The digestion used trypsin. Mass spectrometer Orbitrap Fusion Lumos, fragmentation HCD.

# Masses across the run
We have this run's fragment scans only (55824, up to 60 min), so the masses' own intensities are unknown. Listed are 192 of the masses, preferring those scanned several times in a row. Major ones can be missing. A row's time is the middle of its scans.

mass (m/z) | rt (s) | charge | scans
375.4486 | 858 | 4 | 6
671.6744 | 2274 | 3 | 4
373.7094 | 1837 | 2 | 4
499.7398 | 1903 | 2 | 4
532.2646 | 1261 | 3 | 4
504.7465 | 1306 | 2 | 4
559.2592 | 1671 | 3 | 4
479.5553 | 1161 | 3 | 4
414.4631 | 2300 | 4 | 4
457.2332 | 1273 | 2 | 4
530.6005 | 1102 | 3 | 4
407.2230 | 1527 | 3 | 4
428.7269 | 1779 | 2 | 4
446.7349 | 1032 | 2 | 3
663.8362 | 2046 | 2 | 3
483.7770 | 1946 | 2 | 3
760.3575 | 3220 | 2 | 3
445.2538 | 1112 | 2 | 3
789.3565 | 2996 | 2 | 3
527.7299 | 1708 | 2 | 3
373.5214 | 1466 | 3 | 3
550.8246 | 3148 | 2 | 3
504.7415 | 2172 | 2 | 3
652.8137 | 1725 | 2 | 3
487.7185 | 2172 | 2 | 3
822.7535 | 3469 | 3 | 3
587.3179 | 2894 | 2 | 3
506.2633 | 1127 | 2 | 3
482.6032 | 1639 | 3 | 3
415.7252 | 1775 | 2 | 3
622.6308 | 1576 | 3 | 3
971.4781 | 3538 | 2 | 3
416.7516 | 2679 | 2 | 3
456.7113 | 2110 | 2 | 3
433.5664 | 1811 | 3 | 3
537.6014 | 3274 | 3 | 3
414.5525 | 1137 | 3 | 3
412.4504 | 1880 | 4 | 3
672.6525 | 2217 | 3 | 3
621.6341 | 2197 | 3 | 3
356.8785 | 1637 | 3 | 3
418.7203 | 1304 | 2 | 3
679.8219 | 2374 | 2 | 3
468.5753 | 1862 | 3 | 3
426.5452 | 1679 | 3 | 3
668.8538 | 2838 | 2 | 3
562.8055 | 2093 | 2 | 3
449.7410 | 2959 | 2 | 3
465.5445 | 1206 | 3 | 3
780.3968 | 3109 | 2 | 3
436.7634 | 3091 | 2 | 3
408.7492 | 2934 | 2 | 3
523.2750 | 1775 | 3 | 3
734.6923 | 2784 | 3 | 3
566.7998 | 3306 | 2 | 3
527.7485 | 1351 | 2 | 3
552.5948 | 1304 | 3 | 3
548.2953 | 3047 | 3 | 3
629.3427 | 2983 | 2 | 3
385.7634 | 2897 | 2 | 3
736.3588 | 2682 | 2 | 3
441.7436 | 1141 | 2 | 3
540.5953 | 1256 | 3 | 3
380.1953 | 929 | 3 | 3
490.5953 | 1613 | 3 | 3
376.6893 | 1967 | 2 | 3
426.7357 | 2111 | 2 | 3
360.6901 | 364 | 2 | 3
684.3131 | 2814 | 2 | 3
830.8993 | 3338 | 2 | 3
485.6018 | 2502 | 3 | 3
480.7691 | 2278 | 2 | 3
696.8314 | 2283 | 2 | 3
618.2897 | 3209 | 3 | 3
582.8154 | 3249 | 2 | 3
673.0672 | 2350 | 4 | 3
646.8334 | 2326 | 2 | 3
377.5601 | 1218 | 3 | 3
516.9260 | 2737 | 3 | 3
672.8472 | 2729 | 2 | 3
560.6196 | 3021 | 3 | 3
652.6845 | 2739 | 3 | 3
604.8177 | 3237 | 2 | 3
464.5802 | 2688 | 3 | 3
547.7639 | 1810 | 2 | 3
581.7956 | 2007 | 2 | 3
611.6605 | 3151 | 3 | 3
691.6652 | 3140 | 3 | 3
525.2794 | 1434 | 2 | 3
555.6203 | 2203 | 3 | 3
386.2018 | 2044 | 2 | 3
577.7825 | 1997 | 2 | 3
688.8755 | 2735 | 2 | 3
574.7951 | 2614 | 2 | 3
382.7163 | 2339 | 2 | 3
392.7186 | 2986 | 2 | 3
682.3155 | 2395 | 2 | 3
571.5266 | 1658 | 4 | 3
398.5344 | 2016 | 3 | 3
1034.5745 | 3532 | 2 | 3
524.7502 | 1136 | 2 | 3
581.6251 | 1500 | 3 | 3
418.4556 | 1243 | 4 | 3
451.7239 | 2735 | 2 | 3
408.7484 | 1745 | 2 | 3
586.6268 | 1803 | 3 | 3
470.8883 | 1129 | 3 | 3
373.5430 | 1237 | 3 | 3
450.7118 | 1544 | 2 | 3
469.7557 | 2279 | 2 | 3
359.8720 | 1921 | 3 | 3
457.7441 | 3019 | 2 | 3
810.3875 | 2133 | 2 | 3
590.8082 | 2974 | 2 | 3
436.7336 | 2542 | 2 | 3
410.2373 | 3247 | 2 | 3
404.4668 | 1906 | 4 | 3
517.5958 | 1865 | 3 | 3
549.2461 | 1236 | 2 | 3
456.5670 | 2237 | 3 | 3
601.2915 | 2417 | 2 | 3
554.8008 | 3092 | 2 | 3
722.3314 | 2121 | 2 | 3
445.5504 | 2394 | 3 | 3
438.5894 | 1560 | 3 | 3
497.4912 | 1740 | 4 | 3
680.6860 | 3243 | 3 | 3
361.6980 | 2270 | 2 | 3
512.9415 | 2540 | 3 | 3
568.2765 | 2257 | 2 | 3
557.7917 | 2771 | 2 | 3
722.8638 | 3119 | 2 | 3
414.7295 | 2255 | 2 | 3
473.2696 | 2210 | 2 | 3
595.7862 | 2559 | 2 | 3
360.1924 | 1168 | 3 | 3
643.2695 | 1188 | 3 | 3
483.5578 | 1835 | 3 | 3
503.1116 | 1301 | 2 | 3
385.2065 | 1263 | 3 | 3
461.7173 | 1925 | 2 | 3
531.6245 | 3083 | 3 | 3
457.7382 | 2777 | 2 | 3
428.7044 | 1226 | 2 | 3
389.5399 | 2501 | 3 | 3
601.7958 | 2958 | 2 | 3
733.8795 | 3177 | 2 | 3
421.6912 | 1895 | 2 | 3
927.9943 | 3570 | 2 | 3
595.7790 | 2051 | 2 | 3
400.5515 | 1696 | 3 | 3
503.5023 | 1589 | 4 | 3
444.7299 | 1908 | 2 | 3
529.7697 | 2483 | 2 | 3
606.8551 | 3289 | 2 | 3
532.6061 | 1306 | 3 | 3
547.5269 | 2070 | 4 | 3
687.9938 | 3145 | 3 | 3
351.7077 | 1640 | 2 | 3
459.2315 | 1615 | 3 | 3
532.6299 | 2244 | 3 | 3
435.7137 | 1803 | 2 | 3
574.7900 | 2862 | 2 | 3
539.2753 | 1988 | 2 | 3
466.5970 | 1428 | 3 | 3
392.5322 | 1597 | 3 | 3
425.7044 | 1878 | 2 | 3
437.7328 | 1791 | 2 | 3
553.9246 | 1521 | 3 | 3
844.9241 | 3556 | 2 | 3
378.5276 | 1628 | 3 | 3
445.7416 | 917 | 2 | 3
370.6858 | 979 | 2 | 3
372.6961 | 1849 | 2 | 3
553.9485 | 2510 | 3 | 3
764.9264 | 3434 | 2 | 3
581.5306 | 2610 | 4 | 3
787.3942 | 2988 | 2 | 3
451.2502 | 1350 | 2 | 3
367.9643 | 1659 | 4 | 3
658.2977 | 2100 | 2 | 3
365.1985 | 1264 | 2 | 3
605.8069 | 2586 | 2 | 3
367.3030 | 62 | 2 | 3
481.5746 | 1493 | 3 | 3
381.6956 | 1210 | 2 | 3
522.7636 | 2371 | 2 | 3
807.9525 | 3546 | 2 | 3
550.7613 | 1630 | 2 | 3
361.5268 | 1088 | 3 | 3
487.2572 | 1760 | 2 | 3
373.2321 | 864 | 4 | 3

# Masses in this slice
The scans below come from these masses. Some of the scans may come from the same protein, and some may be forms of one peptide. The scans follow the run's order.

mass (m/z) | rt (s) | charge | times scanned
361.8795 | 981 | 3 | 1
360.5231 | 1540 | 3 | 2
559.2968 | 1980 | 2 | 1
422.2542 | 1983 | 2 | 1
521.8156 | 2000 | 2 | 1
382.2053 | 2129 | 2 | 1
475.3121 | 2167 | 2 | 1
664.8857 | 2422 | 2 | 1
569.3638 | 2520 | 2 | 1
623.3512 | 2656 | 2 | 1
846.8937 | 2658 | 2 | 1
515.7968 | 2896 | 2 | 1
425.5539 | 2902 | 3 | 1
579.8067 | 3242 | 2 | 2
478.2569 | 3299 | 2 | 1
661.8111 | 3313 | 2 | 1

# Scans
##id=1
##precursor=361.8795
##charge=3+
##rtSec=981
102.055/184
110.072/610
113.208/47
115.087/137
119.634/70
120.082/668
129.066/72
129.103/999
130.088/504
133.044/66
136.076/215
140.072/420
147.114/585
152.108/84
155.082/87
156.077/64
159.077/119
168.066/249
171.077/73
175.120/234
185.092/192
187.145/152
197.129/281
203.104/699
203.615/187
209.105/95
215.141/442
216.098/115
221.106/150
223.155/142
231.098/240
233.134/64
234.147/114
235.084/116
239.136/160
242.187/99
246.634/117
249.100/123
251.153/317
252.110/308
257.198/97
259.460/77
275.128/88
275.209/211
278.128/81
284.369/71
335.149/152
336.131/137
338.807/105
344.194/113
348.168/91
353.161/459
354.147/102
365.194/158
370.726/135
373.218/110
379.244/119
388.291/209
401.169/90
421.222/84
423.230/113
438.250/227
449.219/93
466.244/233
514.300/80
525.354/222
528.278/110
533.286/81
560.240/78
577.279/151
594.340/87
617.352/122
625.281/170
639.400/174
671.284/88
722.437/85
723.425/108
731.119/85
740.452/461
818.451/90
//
Interpretation: TELTNHLKK - confident
Matched peaks:
102.06 → immonium E
110.07 → immonium H
129.10 → y1-H2O
130.09 → y1-NH3
147.11 → y1
203.10 → a2
231.10 → b2
257.20 → y2-H2O
275.21 → y2
335.15 → int TNH-H2O
353.16 → int TNH
365.19 → int NHL
370.73 → y6++
379.24 → int HLK
388.29 → y3
466.24 → int LTNH
525.35 → y4
639.40 → y5
722.44 → y6-H2O
723.43 → y6-NH3
740.45 → y6

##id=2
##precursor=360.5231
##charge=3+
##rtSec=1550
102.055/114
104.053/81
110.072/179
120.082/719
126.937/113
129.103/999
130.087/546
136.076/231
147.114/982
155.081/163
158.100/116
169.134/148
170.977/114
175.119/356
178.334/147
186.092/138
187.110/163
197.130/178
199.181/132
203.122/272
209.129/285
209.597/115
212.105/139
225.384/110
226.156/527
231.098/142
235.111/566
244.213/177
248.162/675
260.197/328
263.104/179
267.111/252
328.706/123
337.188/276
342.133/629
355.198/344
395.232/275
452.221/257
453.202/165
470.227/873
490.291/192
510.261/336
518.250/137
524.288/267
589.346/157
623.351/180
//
Interpretation: KPEDVDFTK via the M+1 peak - confident
Matched peaks:
102.06 → immonium E
120.08 → immonium F
129.10 → y1-H2O
130.09 → y1-NH3
147.11 → y1
209.13 → b2-NH3
226.16 → b2
235.11 → int DF-CO
248.16 → y2
263.10 → int DF
337.19 → b3-H2O
342.13 → int PED
355.20 → b3
395.23 → y3
452.22 → b4-H2O
453.20 → b4-NH3
470.23 → b4
510.26 → y4

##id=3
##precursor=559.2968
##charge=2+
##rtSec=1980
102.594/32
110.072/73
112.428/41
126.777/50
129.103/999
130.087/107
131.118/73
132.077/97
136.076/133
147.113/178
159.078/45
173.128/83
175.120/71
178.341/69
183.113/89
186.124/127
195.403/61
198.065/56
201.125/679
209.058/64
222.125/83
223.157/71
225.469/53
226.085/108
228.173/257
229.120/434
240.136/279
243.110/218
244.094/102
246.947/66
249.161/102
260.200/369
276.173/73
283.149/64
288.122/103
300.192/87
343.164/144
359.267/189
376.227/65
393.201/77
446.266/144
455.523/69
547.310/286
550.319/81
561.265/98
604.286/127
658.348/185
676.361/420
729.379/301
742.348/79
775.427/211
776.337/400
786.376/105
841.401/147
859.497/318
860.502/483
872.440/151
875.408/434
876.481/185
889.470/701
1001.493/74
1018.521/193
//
Interpretation: VENVETGEIK - confident
Matched peaks:
129.10 → y1-H2O
130.09 → y1-NH3
147.11 → y1
201.13 → a2
229.12 → b2
260.20 → y2
288.12 → int ETG
343.16 → b3
446.27 → y4
547.31 → y5
658.35 → y6-H2O
676.36 → y6
775.43 → y7
872.44 → y8-NH3
889.47 → y8
1001.49 → y9-NH3
1018.52 → y9

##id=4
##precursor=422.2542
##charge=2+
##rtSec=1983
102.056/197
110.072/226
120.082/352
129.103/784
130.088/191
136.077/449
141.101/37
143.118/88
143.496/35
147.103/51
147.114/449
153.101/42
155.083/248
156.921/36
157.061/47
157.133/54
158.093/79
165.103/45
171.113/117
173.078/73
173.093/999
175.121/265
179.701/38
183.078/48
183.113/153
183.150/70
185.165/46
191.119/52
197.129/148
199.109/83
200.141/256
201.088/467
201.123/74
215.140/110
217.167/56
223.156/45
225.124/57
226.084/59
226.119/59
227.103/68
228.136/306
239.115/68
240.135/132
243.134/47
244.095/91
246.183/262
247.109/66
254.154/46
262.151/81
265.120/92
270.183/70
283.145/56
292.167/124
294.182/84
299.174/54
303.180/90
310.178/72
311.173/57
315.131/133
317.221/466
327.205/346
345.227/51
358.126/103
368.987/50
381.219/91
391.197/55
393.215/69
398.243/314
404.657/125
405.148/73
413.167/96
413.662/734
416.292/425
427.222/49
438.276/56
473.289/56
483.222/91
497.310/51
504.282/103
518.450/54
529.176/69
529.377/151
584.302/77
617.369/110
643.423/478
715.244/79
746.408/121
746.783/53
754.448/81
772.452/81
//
Interpretation: AENIVAVK - confident
Matched peaks:
102.06 → immonium E
129.10 → y1-H2O
130.09 → y1-NH3
147.11 → y1
173.09 → a2
183.08 → b2-H2O
201.09 → b2
246.18 → y2
270.18 → int VAV
315.13 → b3
317.22 → y3
327.21 → int NIV
398.24 → int NIVA
416.29 → y4
529.38 → y5
643.42 → y6
754.45 → y7-H2O
772.45 → y7

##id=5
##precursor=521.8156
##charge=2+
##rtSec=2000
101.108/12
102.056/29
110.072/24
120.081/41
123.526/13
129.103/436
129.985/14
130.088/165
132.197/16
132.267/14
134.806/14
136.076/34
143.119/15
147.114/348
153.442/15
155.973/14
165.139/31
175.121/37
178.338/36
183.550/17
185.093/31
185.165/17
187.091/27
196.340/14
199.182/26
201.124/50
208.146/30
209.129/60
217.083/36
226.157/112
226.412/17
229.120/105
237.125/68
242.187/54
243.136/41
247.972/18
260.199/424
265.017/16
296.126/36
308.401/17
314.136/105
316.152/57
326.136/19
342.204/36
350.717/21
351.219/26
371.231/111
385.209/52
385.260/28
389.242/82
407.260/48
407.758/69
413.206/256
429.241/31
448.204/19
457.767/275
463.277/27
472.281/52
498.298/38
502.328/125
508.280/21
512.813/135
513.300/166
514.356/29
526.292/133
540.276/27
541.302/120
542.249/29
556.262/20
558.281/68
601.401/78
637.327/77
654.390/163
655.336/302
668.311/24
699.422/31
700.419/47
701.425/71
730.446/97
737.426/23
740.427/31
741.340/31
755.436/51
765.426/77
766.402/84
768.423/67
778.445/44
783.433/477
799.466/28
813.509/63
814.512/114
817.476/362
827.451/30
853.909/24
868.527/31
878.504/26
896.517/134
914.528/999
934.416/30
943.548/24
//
Interpretation: KPSEVIEIK - confident
Matched peaks:
101.11 → a1
102.06 → immonium E
129.10 → y1-H2O
130.09 → y1-NH3
147.11 → y1
185.09 → int PS
201.12 → int EV-CO
208.15 → b2-H2O
209.13 → b2-NH3
217.08 → int SE
226.16 → b2
229.12 → int EV
242.19 → y2-H2O
243.14 → int IE
260.20 → y2
296.13 → int PSE-H2O
314.14 → int PSE
316.15 → int SEV
342.20 → int EVI
371.23 → y3-H2O
389.24 → y3
413.21 → int PSEV
429.24 → int SEVI
457.77 → y8++
502.33 → y4
512.81 → precursor-H2O++
513.30 → precursor-NH3++
526.29 → int PSEVI
541.30 → b5
601.40 → y5
654.39 → b6
655.34 → int PSEVIE
730.45 → y6
755.44 → a7
765.43 → b7-H2O
766.40 → b7-NH3
783.43 → b7
799.47 → y7-H2O
817.48 → y7
868.53 → a8
878.50 → b8-H2O
896.52 → b8
914.53 → y8

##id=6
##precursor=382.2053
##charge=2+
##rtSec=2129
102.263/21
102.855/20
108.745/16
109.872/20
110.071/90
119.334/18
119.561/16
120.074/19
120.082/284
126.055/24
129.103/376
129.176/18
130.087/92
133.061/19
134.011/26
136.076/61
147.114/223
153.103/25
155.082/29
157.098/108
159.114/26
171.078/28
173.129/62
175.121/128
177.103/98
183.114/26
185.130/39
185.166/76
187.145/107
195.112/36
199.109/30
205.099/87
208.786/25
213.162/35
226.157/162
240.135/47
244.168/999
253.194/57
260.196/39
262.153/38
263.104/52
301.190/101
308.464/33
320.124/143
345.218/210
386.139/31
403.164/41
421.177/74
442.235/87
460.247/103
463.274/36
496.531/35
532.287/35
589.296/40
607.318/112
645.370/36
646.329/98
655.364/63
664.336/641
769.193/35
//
Interpretation: VGFDTPK - confident
Matched peaks:
120.08 → immonium F
129.10 → a2
130.09 → y1-NH3
147.11 → y1
157.10 → b2
177.10 → int GF-CO
199.11 → int TP
205.10 → int GF
226.16 → y2-H2O
244.17 → y2
263.10 → int FD
320.12 → int GFD
345.22 → y3
421.18 → int GFDT
442.24 → y4-H2O
460.25 → y4
589.30 → y5-H2O
607.32 → y5
646.33 → y6-H2O
664.34 → y6

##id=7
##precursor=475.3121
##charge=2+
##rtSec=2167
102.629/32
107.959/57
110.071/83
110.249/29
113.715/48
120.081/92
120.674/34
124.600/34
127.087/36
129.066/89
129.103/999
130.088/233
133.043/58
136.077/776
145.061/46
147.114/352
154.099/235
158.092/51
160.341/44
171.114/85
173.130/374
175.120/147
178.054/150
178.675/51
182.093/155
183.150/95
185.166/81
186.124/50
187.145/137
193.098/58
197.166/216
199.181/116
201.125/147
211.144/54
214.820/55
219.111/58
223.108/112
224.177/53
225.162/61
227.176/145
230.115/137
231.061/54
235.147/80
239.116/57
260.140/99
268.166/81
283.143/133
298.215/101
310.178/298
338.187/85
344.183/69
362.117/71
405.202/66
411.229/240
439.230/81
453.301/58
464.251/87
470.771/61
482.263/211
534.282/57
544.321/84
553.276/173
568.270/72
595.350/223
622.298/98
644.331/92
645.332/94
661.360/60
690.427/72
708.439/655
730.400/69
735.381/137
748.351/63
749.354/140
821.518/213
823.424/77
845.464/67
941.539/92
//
Interpretation: KIIIATYK - confident
Matched peaks:
129.10 → y1-H2O
130.09 → y1-NH3
136.08 → immonium Y
147.11 → y1
224.18 → b2-H2O
225.16 → b2-NH3
298.22 → int IIA
310.18 → y2
411.23 → y3
464.25 → y4-H2O
482.26 → y4
595.35 → y5
690.43 → y6-H2O
708.44 → y6
821.52 → y7

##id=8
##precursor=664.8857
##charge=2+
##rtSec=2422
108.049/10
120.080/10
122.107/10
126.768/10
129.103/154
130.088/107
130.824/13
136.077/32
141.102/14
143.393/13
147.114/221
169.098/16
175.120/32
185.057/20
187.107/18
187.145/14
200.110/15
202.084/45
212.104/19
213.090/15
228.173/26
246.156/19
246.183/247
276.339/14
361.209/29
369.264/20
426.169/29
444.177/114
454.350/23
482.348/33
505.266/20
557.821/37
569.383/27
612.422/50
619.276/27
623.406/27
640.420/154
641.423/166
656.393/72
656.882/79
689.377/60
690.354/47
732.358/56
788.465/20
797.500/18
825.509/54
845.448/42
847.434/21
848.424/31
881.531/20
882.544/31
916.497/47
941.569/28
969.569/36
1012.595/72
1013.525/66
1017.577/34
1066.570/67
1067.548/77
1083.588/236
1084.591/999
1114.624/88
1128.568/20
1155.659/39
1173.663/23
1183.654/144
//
Interpretation: RVLISAPSGSDVK - confident
Matched peaks:
129.10 → y1-H2O
130.09 → y1-NH3
147.11 → y1
228.17 → y2-H2O
246.18 → y2
361.21 → y3
369.26 → b3
444.18 → int PSGSD
454.35 → a4
482.35 → b4
505.27 → y5
569.38 → b5
612.42 → a6
640.42 → b6
881.53 → b9
1066.57 → b11-NH3
1083.59 → b11

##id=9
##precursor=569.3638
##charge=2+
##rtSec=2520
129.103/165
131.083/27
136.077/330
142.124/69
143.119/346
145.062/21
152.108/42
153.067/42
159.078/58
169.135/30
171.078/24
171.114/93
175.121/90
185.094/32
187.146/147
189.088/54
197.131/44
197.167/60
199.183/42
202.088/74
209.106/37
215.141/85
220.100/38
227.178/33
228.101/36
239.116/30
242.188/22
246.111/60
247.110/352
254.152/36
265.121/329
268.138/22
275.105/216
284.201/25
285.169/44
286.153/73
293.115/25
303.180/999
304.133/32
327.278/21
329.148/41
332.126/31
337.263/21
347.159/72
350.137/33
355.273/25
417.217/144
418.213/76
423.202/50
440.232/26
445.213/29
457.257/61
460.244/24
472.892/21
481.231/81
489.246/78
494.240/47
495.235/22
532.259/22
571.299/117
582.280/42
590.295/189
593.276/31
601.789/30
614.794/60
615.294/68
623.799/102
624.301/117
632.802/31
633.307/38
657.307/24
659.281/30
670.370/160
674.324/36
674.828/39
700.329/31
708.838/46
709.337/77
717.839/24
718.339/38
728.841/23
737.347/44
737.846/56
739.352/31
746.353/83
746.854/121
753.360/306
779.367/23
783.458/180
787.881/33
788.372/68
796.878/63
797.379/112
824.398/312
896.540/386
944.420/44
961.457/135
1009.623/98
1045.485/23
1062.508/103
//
Interpretation: KIILVNPANR - fairly confident
Matched peaks:
175.12 → y1
242.19 → b2
286.15 → y5++
327.28 → a3
337.26 → b3-H2O
355.27 → b3
440.23 → y4-NH3
457.26 → y4
571.30 → y5
670.37 → y6
783.46 → y7
896.54 → y8
1009.62 → y9

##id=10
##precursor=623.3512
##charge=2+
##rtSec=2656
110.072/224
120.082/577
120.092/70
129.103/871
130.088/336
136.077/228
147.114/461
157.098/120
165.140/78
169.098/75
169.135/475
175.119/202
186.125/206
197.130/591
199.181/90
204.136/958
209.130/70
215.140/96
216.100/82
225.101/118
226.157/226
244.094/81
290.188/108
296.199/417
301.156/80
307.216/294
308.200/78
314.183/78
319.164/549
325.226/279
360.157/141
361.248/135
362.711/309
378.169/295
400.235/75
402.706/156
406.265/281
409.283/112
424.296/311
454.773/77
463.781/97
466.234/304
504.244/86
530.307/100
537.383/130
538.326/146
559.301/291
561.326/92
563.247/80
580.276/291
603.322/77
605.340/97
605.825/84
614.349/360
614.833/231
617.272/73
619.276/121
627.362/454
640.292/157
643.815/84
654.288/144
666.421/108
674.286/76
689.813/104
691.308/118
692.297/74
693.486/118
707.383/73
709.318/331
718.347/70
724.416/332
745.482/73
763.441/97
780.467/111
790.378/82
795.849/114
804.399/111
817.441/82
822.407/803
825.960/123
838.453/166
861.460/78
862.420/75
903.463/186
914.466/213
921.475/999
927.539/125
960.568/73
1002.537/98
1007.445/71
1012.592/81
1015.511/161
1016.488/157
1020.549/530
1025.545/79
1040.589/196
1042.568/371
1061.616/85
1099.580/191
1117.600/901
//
Interpretation: KPVVLENFN[+0.9840]GK - confident
Matched peaks:
120.08 → immonium F
129.10 → y1-H2O
130.09 → y1-NH3
147.11 → y1
169.14 → int PV-CO
186.13 → y2-H2O
197.13 → int PV
204.14 → y2
209.13 → b2-NH3
216.10 → int EN-CO
226.16 → b2
244.09 → int EN
296.20 → int PVV
307.22 → b3-H2O
308.20 → b3-NH3
319.16 → y3
325.23 → b3
402.71 → y7-H2O++
409.28 → int PVVL
424.30 → b4
466.23 → y4
537.38 → b5
538.33 → int PVVLE
559.30 → y10++
563.25 → y5-NH3
580.28 → y5
614.35 → precursor-H2O++
614.83 → precursor-NH3++
666.42 → b6
691.31 → y6-H2O
692.30 → y6-NH3
709.32 → y6
763.44 → b7-NH3
780.47 → b7
804.40 → y7-H2O
822.41 → y7
903.46 → y8-H2O
921.48 → y8
927.54 → b8
1002.54 → y9-H2O
1020.55 → y9
1025.55 → b9-NH3
1042.57 → b9
1099.58 → b10
1117.60 → y10

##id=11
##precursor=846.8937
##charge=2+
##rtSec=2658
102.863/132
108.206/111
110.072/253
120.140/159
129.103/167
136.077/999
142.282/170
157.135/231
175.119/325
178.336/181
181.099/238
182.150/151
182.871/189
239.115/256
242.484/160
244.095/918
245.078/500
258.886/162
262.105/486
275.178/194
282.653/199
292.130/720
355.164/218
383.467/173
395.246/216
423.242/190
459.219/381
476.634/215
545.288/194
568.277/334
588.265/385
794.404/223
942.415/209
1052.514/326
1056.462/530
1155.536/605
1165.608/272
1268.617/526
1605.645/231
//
Interpretation: KTNDEPEQNVIYQD - confident
Matched peaks:
136.08 → immonium Y
244.10 → y2-H2O
245.08 → y2-NH3
262.11 → y2
292.13 → int YQ
355.16 → int PEQ
459.22 → b4
568.28 → int PEQNV
588.27 → b5
942.42 → b8
1056.46 → b9
1155.54 → b10
1268.62 → b11

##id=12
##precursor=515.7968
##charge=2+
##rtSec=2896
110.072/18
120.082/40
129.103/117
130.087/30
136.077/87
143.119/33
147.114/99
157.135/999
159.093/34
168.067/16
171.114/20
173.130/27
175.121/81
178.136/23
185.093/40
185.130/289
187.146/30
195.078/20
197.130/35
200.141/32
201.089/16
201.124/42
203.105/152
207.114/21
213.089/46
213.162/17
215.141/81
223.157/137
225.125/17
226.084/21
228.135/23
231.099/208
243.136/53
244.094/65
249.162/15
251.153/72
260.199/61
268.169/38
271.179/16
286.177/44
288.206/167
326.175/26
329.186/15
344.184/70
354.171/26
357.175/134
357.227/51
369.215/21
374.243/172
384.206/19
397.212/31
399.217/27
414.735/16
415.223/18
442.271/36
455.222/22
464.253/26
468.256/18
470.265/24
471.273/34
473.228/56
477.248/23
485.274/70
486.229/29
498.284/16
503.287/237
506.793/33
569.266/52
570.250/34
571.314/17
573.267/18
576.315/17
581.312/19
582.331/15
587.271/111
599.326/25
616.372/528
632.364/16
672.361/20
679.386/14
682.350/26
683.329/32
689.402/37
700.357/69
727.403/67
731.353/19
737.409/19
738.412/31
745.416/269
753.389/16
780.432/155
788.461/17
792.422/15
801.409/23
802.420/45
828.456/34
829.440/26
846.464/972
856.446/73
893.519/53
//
Interpretation: AITEIENIK - confident
Matched peaks:
129.10 → y1-H2O
130.09 → y1-NH3
147.11 → y1
157.14 → a2
185.13 → b2
187.15 → int IT-CO
197.13 → int IT-H2O
200.14 → int NI-CO
203.11 → int TE-CO
213.09 → int TE-H2O
215.14 → int IT
225.13 → int EI-H2O
226.08 → int EN-H2O
228.14 → int NI
231.10 → int TE
243.14 → int EI
244.09 → int EN
260.20 → y2
268.17 → b3-H2O
286.18 → b3
326.18 → int ITE-H2O
344.18 → int ITE
374.24 → y3
397.21 → b4-H2O
414.74 → y7-H2O++
415.22 → b4
470.27 → int IENI
471.27 → y8-H2O++
473.23 → int TEIE
485.27 → y4-H2O
503.29 → y4
506.79 → precursor-H2O++
616.37 → y5
727.40 → y6-H2O
745.42 → y6
753.39 → b7-H2O
828.46 → y7-H2O
829.44 → y7-NH3
846.46 → y7

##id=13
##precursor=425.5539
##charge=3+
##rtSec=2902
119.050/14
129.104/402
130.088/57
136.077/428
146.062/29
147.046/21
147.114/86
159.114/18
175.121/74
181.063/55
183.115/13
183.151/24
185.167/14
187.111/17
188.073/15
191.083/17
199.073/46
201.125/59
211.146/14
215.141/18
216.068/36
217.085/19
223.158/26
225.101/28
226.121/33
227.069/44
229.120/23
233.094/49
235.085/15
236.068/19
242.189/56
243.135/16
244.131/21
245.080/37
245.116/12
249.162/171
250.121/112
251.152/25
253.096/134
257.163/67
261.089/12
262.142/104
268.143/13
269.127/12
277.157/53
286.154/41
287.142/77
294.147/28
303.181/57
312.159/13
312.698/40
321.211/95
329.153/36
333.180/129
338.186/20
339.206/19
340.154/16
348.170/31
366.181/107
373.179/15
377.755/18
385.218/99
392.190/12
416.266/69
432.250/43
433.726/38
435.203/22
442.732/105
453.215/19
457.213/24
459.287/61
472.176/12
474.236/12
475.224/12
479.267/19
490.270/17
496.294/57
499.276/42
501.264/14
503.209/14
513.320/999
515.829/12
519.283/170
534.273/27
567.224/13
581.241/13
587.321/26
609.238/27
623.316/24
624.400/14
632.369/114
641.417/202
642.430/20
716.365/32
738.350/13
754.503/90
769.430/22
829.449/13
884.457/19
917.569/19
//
Interpretation: NYLDHISVADK - confident
Matched peaks:
129.10 → y1-H2O
130.09 → y1-NH3
136.08 → immonium Y
147.11 → y1
244.13 → y2-H2O
245.12 → y2-NH3
250.12 → a2
261.09 → b2-NH3
262.14 → y2
333.18 → y3
338.19 → int HIS
366.18 → int LDH
373.18 → int SVAD
385.22 → y7++
432.25 → y4
433.73 → y8-H2O++
442.73 → y8++
453.22 → int DHIS
479.27 → int LDHI
490.27 → y9-H2O++
499.28 → y9++
519.28 → y5
632.37 → y6
769.43 → y7
884.46 → y8

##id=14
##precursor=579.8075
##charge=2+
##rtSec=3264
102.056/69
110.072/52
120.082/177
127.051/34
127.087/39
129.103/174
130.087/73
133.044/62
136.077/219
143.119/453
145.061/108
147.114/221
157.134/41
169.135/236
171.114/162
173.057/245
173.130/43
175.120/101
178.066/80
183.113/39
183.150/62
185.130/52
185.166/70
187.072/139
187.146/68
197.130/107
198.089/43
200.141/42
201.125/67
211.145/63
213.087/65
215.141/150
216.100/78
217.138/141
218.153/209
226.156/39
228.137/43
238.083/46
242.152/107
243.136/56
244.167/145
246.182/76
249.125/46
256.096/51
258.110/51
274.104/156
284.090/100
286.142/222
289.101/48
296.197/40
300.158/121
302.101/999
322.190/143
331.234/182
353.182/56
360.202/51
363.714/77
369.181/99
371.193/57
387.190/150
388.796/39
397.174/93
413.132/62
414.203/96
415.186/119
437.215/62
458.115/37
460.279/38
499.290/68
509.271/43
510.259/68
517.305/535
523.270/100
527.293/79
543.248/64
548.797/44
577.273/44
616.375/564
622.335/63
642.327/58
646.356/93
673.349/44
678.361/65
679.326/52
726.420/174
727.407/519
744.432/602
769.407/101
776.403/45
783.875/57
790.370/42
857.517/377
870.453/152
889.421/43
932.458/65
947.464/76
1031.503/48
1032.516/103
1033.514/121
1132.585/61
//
Interpretation: N[+0.9840]GEIQVGEIAK - confident
Matched peaks:
102.06 → immonium E
129.10 → y1-H2O
130.09 → y1-NH3
145.06 → a2
147.11 → y1
157.13 → int IA-CO
173.06 → b2
185.13 → int IA
187.07 → int GE
200.14 → y2-H2O
201.13 → y2-NH3
215.14 → int EI-CO
218.15 → y2
228.14 → int QV
242.15 → int IQ
243.14 → int EI
274.10 → a3
284.09 → b3-H2O
286.14 → int VGE
300.16 → int GEI
302.10 → b3
331.23 → y3
353.18 → int EIQ-H2O
363.71 → y7-H2O++
371.19 → int EIQ
387.19 → a4
397.17 → b4-H2O
414.20 → int QVGE
415.19 → b4
460.28 → y4
499.29 → y5-H2O
517.31 → y5
543.25 → b5
616.38 → y6
726.42 → y7-H2O
727.41 → y7-NH3
744.43 → y7
857.52 → y8

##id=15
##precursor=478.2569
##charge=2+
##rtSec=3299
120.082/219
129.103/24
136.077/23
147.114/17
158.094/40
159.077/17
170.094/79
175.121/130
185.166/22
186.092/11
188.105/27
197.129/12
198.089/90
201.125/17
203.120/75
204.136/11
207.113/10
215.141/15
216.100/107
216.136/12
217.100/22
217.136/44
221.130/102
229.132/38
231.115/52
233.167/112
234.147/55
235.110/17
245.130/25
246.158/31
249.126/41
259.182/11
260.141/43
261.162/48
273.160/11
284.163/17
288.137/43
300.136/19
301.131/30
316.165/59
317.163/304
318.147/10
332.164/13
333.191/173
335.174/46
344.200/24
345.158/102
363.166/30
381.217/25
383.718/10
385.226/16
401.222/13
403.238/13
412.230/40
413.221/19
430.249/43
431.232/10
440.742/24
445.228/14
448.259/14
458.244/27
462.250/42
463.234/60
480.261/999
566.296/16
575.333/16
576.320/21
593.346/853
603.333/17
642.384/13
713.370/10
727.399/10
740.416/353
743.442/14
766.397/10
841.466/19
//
Interpretation: GGTFIFSAR - confident
Matched peaks:
120.08 → immonium F
158.09 → y1-NH3
159.08 → int GT
175.12 → y1
188.11 → a3
198.09 → b3-H2O
207.11 → int FS-CO
216.10 → b3
217.10 → int FS-H2O
221.13 → int TF-CO
229.13 → y2-NH3
231.12 → int TF-H2O
233.17 → int FI-CO
235.11 → int FS
246.16 → y2
249.13 → int TF
261.16 → int FI
316.17 → y3-NH3
333.19 → y3
335.17 → a4
345.16 → b4-H2O
363.17 → b4
412.23 → y7-H2O++
440.74 → y8-H2O++
458.24 → b5-H2O
462.25 → y4-H2O
463.23 → y4-NH3
480.26 → y4
575.33 → y5-H2O
576.32 → y5-NH3
593.35 → y5
740.42 → y6
841.47 → y7

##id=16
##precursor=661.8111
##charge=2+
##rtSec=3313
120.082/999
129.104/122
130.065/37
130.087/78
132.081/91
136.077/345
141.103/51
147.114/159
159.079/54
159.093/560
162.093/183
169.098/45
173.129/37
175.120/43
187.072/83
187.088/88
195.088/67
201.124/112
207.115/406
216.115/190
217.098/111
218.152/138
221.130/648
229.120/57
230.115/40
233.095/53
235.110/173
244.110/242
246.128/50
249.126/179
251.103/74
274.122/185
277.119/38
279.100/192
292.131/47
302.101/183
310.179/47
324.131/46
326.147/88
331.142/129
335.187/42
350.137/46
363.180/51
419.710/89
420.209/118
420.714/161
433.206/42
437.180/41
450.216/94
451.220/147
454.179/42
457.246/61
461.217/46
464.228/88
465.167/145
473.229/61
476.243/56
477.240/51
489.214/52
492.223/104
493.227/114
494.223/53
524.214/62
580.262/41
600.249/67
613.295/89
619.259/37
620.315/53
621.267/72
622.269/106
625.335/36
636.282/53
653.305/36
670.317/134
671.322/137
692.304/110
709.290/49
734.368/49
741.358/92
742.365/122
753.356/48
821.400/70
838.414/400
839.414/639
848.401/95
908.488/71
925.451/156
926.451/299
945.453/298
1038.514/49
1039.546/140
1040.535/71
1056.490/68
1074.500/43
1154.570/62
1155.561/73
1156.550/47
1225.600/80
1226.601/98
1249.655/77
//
Interpretation: TFEPNNYFYK - confident
Matched peaks:
120.08 → immonium F
129.10 → y1-H2O
130.09 → y1-NH3
136.08 → immonium Y
147.11 → y1
221.13 → a2
249.13 → b2
310.18 → y2
326.15 → int PNN
457.25 → y3
473.23 → y7++
489.21 → int PNNY
620.32 → y4
636.28 → int PNNYF
653.31 → precursor-NH3++
848.40 → y6
945.45 → y7
1056.49 → y8-H2O
1074.50 → y8
Looks chimeric with: FSGWYDADLSPAGHEEAK, 3+, precursor 660.64. Ions: y2 218.15, b2 235.11, b3 292.13, y6 670.32, y7 741.36, y8 838.41, y9 925.45

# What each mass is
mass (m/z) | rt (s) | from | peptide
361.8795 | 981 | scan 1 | TELTNHLKK
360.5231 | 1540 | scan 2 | KPEDVDFTK via the M+1 peak
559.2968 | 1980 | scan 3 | VENVETGEIK
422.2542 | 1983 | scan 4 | AENIVAVK
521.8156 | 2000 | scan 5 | KPSEVIEIK
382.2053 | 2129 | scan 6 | VGFDTPK
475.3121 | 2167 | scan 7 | KIIIATYK
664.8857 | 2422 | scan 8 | RVLISAPSGSDVK
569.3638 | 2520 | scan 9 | KIILVNPANR
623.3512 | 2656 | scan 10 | KPVVLENFN[+0.9840]GK
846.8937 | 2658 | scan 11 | KTNDEPEQNVIYQD
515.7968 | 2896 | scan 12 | AITEIENIK
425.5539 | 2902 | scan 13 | NYLDHISVADK
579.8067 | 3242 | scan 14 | N[+0.9840]GEIQVGEIAK
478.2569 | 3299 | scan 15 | GGTFIFSAR
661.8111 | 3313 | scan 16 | TFEPNNYFYK